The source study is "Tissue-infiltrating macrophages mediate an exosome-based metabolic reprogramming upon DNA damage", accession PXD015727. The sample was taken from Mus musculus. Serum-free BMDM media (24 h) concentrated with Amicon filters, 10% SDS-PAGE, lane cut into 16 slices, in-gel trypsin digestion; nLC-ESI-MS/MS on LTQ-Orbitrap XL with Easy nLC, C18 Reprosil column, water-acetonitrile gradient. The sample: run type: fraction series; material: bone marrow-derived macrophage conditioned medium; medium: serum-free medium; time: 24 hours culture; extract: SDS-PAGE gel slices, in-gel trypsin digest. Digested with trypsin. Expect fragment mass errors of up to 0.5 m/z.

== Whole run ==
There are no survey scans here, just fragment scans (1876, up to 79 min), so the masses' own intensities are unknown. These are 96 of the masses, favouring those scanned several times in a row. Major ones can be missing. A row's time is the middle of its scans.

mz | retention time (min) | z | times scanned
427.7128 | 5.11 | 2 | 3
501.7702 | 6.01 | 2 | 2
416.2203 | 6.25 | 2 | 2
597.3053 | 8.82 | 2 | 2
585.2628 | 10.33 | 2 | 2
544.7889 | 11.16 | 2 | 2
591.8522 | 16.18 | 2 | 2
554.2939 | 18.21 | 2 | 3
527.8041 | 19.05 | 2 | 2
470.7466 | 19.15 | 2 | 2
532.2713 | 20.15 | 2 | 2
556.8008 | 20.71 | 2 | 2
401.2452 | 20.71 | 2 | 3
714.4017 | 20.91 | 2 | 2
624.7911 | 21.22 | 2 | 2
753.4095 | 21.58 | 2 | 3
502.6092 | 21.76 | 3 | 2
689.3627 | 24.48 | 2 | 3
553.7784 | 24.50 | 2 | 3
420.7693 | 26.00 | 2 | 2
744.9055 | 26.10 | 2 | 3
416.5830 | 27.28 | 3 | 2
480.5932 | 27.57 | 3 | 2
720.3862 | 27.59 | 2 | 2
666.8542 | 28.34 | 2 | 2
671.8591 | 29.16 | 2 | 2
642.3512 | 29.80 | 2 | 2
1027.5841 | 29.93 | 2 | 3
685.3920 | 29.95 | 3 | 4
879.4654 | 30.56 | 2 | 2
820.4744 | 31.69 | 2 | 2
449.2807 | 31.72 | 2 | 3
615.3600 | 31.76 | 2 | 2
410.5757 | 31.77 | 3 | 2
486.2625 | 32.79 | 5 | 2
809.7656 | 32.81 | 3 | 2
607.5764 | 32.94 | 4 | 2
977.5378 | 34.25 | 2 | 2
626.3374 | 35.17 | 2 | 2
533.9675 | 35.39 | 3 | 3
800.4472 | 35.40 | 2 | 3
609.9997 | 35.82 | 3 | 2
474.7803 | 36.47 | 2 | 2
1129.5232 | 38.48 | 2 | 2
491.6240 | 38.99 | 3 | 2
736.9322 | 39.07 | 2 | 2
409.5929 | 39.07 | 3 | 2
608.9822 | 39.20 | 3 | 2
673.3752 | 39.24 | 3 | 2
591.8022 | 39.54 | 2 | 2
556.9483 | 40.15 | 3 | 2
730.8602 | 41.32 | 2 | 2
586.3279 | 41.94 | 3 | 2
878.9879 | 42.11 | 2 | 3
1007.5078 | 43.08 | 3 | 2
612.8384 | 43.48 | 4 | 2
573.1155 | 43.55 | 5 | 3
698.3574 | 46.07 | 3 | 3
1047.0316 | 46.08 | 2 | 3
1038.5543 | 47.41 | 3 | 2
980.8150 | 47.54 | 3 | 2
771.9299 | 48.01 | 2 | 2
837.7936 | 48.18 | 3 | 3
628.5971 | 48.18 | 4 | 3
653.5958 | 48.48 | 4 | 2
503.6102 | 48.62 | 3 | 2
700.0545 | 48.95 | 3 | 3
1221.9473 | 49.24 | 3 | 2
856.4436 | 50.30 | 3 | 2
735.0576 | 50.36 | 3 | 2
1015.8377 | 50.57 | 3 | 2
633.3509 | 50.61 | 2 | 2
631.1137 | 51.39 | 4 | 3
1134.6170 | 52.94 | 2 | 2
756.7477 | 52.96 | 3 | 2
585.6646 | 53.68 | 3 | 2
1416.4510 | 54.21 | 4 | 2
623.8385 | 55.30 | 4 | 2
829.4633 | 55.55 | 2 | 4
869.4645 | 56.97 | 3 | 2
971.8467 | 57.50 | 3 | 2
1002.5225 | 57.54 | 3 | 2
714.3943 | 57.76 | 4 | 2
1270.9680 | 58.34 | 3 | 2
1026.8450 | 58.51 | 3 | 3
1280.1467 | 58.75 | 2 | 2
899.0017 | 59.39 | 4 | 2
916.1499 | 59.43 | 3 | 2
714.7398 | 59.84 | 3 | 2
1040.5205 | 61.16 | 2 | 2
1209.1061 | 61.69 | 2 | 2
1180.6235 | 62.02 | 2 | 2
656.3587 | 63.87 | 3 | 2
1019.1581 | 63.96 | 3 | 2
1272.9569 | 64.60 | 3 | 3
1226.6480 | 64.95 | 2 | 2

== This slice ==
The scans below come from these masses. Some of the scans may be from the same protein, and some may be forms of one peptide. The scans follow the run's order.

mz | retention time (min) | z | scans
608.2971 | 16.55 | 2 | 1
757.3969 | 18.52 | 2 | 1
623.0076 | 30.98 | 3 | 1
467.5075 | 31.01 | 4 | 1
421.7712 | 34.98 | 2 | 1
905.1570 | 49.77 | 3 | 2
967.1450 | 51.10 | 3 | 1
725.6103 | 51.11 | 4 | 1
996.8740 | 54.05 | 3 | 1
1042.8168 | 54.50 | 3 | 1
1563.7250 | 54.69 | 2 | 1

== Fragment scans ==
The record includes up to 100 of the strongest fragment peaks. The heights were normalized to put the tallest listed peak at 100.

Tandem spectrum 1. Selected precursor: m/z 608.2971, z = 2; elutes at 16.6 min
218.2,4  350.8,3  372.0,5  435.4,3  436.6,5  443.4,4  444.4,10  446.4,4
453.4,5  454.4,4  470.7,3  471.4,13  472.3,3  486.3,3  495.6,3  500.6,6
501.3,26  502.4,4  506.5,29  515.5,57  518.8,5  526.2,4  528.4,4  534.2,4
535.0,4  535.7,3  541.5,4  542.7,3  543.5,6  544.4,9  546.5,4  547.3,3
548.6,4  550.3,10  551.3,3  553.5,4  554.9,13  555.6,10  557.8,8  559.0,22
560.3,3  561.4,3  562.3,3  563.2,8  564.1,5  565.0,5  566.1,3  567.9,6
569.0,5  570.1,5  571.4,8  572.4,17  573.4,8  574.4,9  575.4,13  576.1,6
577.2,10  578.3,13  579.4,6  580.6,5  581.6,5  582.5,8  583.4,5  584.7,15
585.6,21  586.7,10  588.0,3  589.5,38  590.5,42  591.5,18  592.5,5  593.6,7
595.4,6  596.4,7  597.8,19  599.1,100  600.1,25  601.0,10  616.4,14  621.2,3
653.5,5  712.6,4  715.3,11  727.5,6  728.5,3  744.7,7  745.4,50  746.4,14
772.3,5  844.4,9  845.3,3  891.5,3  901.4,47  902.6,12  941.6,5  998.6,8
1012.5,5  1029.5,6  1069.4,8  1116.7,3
Interpretation: VSQGVEDGPEAK
P(correct): 99%
Source protein: SUMO-activating enzyme subunit 1 (Sae1, Q9R1T2)
Peak identities: 599.1 precursor-H2O²⁺; 515.5 y10²⁺; 745.4 y7; 901.4 y9; 501.3 y5; 559.0 y11²⁺; 616.4 y6; 746.4 y7 isotope; 471.4 b5; 902.6 y9 isotope; 715.3 b7; 444.4 y4; 844.4 y8; 998.6 b10; 1069.4 b11; 1029.5 y10; 772.3 b8; 1012.5 y10-NH3; 218.2 y2; 502.4 y5 isotope; 472.3 b5 isotope; 845.3 y8 isotope

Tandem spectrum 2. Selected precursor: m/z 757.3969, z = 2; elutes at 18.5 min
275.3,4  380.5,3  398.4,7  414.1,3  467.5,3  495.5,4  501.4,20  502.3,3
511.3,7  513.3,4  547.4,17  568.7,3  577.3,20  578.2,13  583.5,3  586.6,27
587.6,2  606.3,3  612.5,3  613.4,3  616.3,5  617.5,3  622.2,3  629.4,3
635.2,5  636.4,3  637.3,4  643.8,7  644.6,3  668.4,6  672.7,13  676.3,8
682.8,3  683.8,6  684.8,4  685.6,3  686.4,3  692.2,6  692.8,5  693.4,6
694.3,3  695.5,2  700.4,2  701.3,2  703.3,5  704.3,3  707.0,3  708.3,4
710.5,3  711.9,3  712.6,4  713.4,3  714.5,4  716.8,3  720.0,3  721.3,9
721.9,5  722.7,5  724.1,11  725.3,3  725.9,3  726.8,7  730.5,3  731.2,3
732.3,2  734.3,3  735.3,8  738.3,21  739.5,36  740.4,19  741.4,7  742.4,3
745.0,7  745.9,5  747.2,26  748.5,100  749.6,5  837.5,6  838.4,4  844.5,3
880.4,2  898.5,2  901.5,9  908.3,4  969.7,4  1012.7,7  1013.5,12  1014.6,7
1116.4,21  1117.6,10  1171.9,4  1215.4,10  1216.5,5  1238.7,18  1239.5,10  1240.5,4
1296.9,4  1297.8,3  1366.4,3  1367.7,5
Compared with scan 1, the neutral mass is about 298.20 Da heavier. Shared peaks include scan 1's y5, y6 and y9. Shifted by that mass: that scan's b7 to 1013.5 (b10 here), b11 to 1367.7 (b14 here).
Interpretation: VAKVSQGVEDGPEAK
P(correct): 99%
Source protein: SUMO-activating enzyme subunit 1 (Sae1, Q9R1T2)
Peak identities: 748.5 precursor-H2O²⁺; 1116.4 y11; 501.4 y5; 672.7 y13²⁺; 1013.5 b10; 1117.6 y11 isotope; 1215.4 y12; 901.5 y9; 1014.6 b10 isotope; 616.3 y6; 1216.5 y12 isotope; 1367.7 b14; 613.4 b6; 502.3 y5 isotope; 880.4 b9-H2O; 898.5 b9

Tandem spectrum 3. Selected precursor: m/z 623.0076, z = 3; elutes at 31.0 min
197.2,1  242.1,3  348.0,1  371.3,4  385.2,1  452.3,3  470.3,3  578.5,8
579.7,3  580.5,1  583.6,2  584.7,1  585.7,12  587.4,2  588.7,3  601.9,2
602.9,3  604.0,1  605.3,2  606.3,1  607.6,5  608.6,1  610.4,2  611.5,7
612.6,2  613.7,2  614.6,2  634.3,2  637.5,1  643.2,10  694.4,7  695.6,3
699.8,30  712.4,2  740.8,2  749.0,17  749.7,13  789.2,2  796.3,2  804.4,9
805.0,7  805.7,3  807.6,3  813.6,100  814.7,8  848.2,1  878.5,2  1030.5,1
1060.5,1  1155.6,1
Interpretation: LKEVLEYNALGGKYNR
P(correct): 99%
Source protein: Farnesyl pyrophosphate synthase (Fdps, Q920E5)
Peak identities: 813.6 y14²⁺; 699.8 y12²⁺; 749.0 y13²⁺; 585.7 y15³⁺; 643.2 y11²⁺; 804.4 y14-H2O²⁺; 371.3 b3; 242.1 b2; 470.3 b4; 807.6 y7; 583.6 b5; 584.7 b5 isotope

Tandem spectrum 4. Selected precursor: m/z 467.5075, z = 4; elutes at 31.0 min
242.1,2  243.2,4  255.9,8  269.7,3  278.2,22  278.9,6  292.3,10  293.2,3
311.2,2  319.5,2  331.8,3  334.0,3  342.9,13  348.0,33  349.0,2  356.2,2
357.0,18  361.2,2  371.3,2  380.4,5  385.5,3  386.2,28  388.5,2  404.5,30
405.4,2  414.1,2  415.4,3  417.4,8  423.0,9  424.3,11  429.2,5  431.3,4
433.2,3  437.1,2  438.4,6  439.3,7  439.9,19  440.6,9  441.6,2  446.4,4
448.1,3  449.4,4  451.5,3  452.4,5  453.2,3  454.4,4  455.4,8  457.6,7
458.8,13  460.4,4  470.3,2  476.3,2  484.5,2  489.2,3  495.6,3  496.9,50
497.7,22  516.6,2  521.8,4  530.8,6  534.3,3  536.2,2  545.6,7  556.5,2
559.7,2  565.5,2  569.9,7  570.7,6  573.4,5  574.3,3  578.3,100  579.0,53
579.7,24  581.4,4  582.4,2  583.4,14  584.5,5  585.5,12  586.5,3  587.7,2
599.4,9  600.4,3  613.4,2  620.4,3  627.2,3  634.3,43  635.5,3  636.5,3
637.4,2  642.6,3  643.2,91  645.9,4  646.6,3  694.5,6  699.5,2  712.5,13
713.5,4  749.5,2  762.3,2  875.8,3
The same neutral mass as scan 3, in a different charge state and at about the same time. Recurring here: scan 3's b2, b3, b4, b5, y11²⁺ and y15³⁺.
Interpretation: LKEVLEYNALGGKYNR
P(correct): 99%
Source protein: Farnesyl pyrophosphate synthase (Fdps, Q920E5)
Peak identities: 578.3 y10²⁺; 643.2 y11²⁺; 496.9 y9²⁺; 348.0 y6²⁺ or b6-H2O²⁺; 404.5 y7²⁺; 386.2 y10³⁺; 439.9 y8²⁺; 357.0 b6²⁺; 583.4 b5; 712.5 b6; 585.5 y15³⁺; 292.3 b5²⁺; 584.5 b5 isotope; 713.5 b6 isotope; 470.3 b4; 371.3 b3; 242.1 b2

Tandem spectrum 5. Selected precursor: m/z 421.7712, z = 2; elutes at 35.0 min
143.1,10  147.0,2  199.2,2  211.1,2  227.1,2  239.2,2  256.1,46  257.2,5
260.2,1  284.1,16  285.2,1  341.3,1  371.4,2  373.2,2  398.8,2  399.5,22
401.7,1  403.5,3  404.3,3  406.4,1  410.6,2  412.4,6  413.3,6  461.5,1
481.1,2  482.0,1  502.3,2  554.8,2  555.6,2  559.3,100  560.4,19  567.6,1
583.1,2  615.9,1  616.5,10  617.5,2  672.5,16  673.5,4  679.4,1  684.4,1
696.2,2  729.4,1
Interpretation: LGIIIGEK
P(correct): 50%
Source protein: Coiled-coil domain containing 168 (Ccdc168, A0A571BEV2), if the peptide is right
Peak identities: 559.3 y5; 256.1 a3; 560.4 y5 isotope; 672.5 y6; 284.1 b3; 143.1 a2; 673.5 y6 isotope; 696.2 b7

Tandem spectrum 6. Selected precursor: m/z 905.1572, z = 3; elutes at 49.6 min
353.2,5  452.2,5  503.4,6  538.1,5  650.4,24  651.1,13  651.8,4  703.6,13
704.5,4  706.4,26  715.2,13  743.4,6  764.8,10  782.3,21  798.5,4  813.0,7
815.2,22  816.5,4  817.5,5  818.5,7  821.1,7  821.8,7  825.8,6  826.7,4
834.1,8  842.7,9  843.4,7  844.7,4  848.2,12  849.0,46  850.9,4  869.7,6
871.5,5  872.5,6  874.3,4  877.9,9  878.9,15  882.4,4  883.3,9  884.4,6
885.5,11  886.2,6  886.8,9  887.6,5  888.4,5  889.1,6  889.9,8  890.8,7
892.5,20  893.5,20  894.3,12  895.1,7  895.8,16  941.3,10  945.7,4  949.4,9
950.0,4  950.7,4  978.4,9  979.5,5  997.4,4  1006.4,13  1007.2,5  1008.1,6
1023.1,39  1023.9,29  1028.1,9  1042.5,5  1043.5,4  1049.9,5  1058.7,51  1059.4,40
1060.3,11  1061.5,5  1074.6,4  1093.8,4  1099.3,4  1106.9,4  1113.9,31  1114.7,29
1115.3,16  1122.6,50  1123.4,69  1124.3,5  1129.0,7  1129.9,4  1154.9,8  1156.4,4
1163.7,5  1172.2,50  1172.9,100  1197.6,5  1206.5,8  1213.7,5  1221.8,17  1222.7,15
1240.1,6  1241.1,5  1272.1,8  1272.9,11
Interpretation: GLTVVQAFQELVEPKKQDAESLQR
P(correct): 99%
Source protein: Farnesyl pyrophosphate synthase (Fdps, Q920E5)
Peak identities: 1058.7 y18²⁺; 1172.2 y20²⁺; 1122.6 y19²⁺; 1023.1 y17²⁺; 650.4 y11²⁺; 815.2 y21³⁺; 1221.8 y21²⁺; 715.2 y12²⁺; 703.6 y6; 1006.4 b18²⁺; 885.5 y15²⁺; 764.8 y13²⁺; 949.4 y16²⁺; 1206.5 b22²⁺; 818.5 y7; 503.4 y4; 704.5 y6 isotope; 1074.6 y9; 816.5 b8

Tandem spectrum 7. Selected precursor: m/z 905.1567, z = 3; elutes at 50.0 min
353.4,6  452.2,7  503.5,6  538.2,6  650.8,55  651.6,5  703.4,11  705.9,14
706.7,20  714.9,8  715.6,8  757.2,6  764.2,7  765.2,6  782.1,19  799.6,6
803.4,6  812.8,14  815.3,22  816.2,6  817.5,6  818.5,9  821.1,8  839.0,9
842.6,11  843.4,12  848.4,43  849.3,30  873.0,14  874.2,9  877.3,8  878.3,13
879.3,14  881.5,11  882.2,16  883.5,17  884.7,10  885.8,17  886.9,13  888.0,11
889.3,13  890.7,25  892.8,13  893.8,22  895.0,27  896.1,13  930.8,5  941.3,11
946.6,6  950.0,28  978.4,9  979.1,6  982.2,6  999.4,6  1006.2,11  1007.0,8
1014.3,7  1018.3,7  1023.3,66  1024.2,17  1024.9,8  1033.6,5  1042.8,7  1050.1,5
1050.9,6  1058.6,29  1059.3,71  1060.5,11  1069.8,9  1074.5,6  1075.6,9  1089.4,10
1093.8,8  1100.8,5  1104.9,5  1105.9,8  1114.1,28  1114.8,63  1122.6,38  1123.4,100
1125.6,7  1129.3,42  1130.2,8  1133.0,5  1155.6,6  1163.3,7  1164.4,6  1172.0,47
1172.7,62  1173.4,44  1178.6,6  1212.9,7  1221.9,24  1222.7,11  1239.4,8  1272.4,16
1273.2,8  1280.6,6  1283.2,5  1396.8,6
The same precursor as scan 6 and at about the same time. Shared peaks include that scan's y11²⁺, y12²⁺, y15²⁺, y17²⁺, y18²⁺, y19²⁺, y20²⁺ and y21²⁺.
Interpretation: GLTVVQAFQELVEPKKQDAESLQR
P(correct): 99%
Source protein: Farnesyl pyrophosphate synthase (Fdps, Q920E5)
Peak identities: 1023.3 y17²⁺; 650.8 y11²⁺; 1172.0 y20²⁺; 1122.6 y19²⁺; 1058.6 y18²⁺; 1221.9 y21²⁺; 885.8 y15²⁺; 1272.4 y22²⁺; 703.4 y6; 1006.2 b18²⁺; 818.5 y7; 714.9 y12²⁺; 452.2 b5-H2O; 1396.8 b13-H2O; 1074.5 y9; 946.6 y8; 503.5 y4

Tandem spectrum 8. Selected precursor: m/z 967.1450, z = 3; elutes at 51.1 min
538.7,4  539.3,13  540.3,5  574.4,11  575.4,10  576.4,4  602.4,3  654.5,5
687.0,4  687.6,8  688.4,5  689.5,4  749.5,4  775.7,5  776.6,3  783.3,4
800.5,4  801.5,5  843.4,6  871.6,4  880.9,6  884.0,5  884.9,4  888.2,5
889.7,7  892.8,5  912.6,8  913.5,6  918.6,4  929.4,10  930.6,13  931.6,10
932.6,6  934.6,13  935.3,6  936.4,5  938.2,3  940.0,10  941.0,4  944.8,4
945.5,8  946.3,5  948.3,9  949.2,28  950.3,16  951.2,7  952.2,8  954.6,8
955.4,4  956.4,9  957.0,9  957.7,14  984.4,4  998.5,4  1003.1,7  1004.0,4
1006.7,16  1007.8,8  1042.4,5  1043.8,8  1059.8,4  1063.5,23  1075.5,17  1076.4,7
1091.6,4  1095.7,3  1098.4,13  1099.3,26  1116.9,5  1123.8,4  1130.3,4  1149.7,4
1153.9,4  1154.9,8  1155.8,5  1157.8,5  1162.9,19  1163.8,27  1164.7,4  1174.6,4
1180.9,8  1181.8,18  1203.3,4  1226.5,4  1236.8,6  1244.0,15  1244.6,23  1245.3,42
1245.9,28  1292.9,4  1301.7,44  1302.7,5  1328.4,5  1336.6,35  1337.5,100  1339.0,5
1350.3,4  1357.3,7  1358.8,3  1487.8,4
Interpretation: VKALYEALDLQSAFFKYEEDSYNR
P(correct): 99%
Source protein: Farnesyl pyrophosphate synthase (Fdps, Q920E5)
Peak identities: 1336.6 y22²⁺; 949.2 y15²⁺; 1063.5 y17²⁺; 1244.6 y20²⁺ or b11; 1162.9 y19²⁺; 1075.5 y8; 1006.7 y16²⁺; 1098.4 y18²⁺; 539.3 y4; 940.0 y15-H2O²⁺; 1076.4 y8 isotope; 540.3 y4 isotope; 783.3 y6

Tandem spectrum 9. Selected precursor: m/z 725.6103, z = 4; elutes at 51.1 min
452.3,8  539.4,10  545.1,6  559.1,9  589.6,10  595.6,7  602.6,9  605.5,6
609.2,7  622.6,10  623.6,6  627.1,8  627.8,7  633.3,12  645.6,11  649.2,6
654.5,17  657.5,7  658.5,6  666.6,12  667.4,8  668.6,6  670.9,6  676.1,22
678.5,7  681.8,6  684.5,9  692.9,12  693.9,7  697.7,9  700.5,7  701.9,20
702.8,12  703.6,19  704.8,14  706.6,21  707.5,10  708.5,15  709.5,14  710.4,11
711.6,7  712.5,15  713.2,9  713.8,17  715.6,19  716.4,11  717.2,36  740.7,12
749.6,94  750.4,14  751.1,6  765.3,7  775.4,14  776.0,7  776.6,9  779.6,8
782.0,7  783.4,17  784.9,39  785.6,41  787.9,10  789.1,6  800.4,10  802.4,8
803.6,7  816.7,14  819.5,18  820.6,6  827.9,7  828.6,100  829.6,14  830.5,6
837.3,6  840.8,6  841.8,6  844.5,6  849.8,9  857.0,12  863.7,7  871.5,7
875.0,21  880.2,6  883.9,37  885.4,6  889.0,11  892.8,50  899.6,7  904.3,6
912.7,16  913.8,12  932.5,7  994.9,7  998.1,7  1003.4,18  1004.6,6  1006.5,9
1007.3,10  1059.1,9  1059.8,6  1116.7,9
The same neutral mass as scan 8, in a different charge state and at about the same time. The peaks in common include scan 8's y4, y6 and y16²⁺.
Interpretation: VKALYEALDLQSAFFKYEEDSYNR
P(correct): 99%
Source protein: Farnesyl pyrophosphate synthase (Fdps, Q920E5)
Peak identities: 828.6 y13²⁺; 749.6 b19³⁺ or y11²⁺; 892.8 y14²⁺; 784.9 y12²⁺; 701.9 b13²⁺; 654.5 y5; 783.4 y6; 666.6 b12²⁺; 539.4 y4; 1116.7 b10; 559.1 b10²⁺; 1006.5 y16²⁺; 452.3 y3

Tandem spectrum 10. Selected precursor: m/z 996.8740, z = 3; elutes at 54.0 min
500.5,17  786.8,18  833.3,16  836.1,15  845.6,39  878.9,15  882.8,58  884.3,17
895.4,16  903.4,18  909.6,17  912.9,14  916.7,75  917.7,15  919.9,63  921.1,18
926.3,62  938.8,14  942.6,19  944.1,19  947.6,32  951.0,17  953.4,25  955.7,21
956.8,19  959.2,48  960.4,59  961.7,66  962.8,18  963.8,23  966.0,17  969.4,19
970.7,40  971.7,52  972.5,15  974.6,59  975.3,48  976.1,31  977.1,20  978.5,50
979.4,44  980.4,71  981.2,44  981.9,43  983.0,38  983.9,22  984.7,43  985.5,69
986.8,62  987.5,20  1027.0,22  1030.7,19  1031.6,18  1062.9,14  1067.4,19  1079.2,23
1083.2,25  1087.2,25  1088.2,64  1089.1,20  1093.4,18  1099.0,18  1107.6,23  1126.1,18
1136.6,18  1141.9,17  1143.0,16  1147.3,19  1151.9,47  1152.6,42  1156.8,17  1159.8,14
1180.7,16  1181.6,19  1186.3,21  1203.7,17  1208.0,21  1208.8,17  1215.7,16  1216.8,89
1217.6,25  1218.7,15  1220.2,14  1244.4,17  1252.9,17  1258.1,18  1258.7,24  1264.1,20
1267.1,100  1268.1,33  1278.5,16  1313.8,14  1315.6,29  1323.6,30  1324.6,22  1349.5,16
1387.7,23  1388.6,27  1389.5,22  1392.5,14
Interpretation: ITELTEENVKFIIENTDLAVANSIRR
P(correct): 90%
Source protein: DNA-directed RNA polymerase II subunit RPB3 (Polr2c, P97760)
Peak identities: 1267.1 y22²⁺; 916.7 y16²⁺; 980.4 y17²⁺; 882.8 y23³⁺; 959.2 y25³⁺; 1151.9 y20²⁺; 1323.6 y23²⁺; 1087.2 y19²⁺; 1387.7 y24²⁺; 1215.7 y11

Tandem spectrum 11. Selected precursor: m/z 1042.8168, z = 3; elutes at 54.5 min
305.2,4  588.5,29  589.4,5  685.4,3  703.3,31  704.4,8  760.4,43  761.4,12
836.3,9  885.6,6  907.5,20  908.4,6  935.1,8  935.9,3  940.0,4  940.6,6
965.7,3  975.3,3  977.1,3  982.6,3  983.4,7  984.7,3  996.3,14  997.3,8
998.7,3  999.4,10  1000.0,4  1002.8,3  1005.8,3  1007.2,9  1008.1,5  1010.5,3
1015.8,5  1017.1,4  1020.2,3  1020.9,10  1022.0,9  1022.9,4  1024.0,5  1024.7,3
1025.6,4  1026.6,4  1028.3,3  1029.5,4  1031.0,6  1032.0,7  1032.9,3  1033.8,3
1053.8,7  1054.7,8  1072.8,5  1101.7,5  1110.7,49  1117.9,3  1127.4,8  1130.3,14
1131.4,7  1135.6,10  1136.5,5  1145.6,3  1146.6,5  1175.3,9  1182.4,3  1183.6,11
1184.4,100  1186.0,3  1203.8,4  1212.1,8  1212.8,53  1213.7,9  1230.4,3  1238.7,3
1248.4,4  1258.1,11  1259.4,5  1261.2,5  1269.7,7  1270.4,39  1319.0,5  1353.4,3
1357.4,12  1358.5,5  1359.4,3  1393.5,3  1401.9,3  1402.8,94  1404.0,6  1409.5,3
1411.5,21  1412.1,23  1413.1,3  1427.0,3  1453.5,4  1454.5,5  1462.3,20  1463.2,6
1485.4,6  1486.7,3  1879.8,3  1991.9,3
Interpretation: ILM[+15.9949]EM[+15.9949]GEFFQVQDDYLDLFGDPSVTGK
P(correct): 99%
Source protein: Farnesyl pyrophosphate synthase (Fdps, Q920E5)
Peak identities: 1184.4 b19²⁺; 1402.8 b24-H2O²⁺; 1212.8 b20²⁺; 1110.7 b18²⁺; 760.4 y8; 1270.4 b21²⁺; 703.3 y7; 588.5 y6; 1411.5 b24²⁺ or y13; 1462.3 b25²⁺; 907.5 y9; 996.3 b16²⁺; 1130.3 b9; 1357.4 b11; 761.4 y8 isotope; 999.4 y18²⁺; 1135.6 y11; 836.3 b7; 1175.3 b19-H2O²⁺; 704.4 y7 isotope; 935.1 y17²⁺; 1131.4 b9 isotope; 983.4 b8; 885.6 y16²⁺; 908.4 y9 isotope; 1072.8 y19²⁺; 1136.5 y11 isotope; 1358.5 b11 isotope; 589.4 y6 isotope; 940.0 b15²⁺; 305.2 y3; 1991.9 b16; 685.4 y7-H2O

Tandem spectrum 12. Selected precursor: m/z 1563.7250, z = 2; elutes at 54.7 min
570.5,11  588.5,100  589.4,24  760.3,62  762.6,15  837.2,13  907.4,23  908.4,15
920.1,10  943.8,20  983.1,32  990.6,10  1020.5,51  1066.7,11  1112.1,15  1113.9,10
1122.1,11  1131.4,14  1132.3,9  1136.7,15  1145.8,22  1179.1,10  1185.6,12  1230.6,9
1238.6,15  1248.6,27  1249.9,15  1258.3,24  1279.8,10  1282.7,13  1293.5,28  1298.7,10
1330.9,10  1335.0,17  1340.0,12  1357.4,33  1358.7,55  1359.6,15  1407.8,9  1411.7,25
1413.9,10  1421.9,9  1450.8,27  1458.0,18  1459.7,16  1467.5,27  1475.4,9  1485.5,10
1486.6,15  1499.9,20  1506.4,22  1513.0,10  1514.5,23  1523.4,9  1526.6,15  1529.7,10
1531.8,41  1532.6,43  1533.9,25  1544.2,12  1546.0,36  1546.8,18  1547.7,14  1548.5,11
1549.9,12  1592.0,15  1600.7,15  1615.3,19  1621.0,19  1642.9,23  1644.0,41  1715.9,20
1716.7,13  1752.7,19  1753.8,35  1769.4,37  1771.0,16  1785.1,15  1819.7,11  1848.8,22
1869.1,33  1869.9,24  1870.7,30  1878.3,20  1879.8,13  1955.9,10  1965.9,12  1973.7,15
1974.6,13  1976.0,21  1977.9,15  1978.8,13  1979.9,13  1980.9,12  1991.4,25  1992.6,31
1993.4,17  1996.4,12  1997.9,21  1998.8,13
The same neutral mass as scan 11, at another charge and at about the same time. Shared peaks include scan 11's b8, b11, y6, y8 and y9.
Interpretation: ILM[+15.9949]EM[+15.9949]GEFFQVQDDYLDLFGDPSVTGK
P(correct): 99%
Source protein: Farnesyl pyrophosphate synthase (Fdps, Q920E5)
Peak identities: 588.5 y6; 760.3 y8; 1020.5 y10; 1769.4 y16; 1869.1 y17; 1357.4 b11; 983.1 b8; 1450.8 y25²⁺; 1467.5 b12-H2O; 1248.6 y12; 1411.7 y13; 1869.9 y17 isotope; 1258.3 b10; 589.4 y6 isotope; 907.4 y9; 908.4 y9 isotope; 1973.7 b16-H2O; 1526.6 y14; 1600.7 b13; 1974.6 b16-H2O isotope; 1485.5 b12

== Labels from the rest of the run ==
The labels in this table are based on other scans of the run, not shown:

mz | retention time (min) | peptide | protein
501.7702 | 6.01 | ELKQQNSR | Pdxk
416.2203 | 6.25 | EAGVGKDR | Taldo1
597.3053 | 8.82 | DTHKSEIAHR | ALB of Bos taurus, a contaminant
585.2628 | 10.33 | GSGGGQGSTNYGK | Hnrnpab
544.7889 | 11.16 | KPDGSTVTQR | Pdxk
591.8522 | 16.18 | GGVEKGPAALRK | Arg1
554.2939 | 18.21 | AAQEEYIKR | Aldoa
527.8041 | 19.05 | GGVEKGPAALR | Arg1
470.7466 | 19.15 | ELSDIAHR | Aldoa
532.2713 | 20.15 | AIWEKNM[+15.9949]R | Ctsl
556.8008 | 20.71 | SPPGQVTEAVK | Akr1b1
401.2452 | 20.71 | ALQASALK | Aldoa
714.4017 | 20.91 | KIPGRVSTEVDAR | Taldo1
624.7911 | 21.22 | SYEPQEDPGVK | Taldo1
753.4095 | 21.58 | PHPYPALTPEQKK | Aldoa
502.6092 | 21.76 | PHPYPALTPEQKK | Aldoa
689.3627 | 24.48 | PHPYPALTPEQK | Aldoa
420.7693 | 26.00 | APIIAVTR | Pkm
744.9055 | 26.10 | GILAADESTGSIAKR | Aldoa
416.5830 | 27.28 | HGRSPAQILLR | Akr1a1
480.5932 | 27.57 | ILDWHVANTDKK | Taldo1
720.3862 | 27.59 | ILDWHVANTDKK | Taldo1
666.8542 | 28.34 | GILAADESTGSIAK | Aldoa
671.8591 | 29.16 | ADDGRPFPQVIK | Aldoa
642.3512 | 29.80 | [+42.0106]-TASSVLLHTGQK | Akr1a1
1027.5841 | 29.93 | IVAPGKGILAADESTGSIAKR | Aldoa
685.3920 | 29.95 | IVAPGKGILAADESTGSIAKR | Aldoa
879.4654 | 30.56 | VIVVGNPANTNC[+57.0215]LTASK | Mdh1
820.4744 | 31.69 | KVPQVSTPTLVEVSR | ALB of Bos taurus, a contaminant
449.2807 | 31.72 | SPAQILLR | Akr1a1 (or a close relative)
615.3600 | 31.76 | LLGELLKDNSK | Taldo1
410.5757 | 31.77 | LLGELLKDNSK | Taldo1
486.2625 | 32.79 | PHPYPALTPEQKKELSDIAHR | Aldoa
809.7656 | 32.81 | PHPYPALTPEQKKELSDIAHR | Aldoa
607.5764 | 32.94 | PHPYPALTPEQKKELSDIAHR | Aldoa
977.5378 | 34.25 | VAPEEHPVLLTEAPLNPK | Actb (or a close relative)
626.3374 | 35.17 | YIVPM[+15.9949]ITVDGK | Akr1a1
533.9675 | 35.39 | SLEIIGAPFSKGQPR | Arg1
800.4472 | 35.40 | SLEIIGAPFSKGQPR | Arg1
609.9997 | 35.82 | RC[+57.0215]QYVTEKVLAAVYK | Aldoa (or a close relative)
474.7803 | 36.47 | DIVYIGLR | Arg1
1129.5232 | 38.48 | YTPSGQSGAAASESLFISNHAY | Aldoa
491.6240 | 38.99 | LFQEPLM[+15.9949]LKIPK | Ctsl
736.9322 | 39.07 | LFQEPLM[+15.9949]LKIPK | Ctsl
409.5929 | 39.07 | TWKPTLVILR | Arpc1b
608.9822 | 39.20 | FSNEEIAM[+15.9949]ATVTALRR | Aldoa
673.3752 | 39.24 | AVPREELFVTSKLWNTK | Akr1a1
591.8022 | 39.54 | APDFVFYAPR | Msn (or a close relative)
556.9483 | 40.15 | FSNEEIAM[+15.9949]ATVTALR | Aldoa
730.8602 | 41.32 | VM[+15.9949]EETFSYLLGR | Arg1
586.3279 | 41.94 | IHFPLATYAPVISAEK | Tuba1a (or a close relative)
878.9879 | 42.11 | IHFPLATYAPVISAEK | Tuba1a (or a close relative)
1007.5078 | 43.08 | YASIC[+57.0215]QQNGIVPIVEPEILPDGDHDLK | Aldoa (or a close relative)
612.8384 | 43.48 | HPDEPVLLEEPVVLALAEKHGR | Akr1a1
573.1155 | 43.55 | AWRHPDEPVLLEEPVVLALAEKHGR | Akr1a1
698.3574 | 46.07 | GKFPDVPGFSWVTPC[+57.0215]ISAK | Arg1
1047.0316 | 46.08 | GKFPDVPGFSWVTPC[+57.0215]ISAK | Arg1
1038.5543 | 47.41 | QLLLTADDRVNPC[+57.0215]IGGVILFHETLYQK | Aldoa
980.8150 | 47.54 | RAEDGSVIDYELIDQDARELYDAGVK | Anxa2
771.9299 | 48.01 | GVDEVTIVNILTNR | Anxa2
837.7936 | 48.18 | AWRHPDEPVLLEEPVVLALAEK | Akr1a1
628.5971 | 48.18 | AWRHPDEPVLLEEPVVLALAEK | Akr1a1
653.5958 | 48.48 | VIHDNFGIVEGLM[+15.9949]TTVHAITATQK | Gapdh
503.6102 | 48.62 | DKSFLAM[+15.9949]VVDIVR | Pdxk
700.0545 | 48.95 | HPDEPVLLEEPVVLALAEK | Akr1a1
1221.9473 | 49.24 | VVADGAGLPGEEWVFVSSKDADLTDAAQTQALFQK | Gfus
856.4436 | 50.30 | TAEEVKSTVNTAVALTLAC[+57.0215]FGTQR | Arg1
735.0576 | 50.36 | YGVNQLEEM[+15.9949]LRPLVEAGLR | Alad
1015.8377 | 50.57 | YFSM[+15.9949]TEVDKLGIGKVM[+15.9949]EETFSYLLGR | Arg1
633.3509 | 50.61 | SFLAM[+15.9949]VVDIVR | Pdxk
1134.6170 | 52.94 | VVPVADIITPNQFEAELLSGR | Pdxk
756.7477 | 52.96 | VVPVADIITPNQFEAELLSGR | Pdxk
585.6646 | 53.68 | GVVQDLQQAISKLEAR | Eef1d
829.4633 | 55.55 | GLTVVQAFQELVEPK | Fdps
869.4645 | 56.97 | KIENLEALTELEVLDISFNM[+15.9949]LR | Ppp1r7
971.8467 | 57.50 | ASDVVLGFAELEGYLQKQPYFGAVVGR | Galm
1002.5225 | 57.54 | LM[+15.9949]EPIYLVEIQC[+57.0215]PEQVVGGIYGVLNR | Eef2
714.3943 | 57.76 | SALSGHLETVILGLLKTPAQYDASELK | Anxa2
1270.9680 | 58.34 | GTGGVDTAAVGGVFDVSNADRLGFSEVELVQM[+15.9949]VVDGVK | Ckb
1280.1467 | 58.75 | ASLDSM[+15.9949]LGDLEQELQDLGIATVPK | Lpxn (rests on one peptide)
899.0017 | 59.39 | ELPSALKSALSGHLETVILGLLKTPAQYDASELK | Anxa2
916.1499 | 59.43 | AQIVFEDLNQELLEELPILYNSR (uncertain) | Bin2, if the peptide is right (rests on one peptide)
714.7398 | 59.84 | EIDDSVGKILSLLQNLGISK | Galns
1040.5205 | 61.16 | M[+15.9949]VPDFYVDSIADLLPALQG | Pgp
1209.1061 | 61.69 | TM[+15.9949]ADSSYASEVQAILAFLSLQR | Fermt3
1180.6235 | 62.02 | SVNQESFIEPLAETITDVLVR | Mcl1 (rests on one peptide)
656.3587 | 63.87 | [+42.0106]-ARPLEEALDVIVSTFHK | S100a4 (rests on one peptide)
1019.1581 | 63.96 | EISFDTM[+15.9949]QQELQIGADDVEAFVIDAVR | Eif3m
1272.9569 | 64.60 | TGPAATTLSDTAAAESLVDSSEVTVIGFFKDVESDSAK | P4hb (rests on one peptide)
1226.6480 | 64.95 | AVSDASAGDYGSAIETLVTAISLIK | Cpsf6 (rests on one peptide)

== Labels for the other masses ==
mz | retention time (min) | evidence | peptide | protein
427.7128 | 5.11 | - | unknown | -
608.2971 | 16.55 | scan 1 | VSQGVEDGPEAK | Sae1
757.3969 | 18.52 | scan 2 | VAKVSQGVEDGPEAK | Sae1
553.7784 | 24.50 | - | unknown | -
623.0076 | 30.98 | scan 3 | LKEVLEYNALGGKYNR | Fdps
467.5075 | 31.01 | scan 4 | LKEVLEYNALGGKYNR | Fdps
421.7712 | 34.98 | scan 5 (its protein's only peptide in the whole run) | LGIIIGEK (only a guess) | Ccdc168, if the peptide is right (rests on one peptide)
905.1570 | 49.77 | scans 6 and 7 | GLTVVQAFQELVEPKKQDAESLQR | Fdps
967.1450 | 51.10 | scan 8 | VKALYEALDLQSAFFKYEEDSYNR | Fdps
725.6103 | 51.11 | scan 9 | VKALYEALDLQSAFFKYEEDSYNR | Fdps
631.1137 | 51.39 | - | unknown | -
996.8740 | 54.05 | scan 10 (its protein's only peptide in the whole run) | ITELTEENVKFIIENTDLAVANSIRR | Polr2c (rests on one peptide)
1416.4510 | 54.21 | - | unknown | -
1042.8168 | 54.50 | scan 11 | ILM[+15.9949]EM[+15.9949]GEFFQVQDDYLDLFGDPSVTGK | Fdps
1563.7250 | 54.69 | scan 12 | ILM[+15.9949]EM[+15.9949]GEFFQVQDDYLDLFGDPSVTGK | Fdps
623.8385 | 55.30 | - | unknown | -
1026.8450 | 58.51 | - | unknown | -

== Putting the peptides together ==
- Scans 1 and 2: 2 peptides of SUMO-activating enzyme subunit 1 (Sae1, Q9R1T2). These scans cover residues 185-199 of its 350 residues.
- Scans 3, 4, 6, 7, 8, 9, 11 and 12: 4 peptides of Farnesyl pyrophosphate synthase (Fdps, Q920E5). These scans cover residues 45-84, 231-257 and 301-324 of its 353 residues.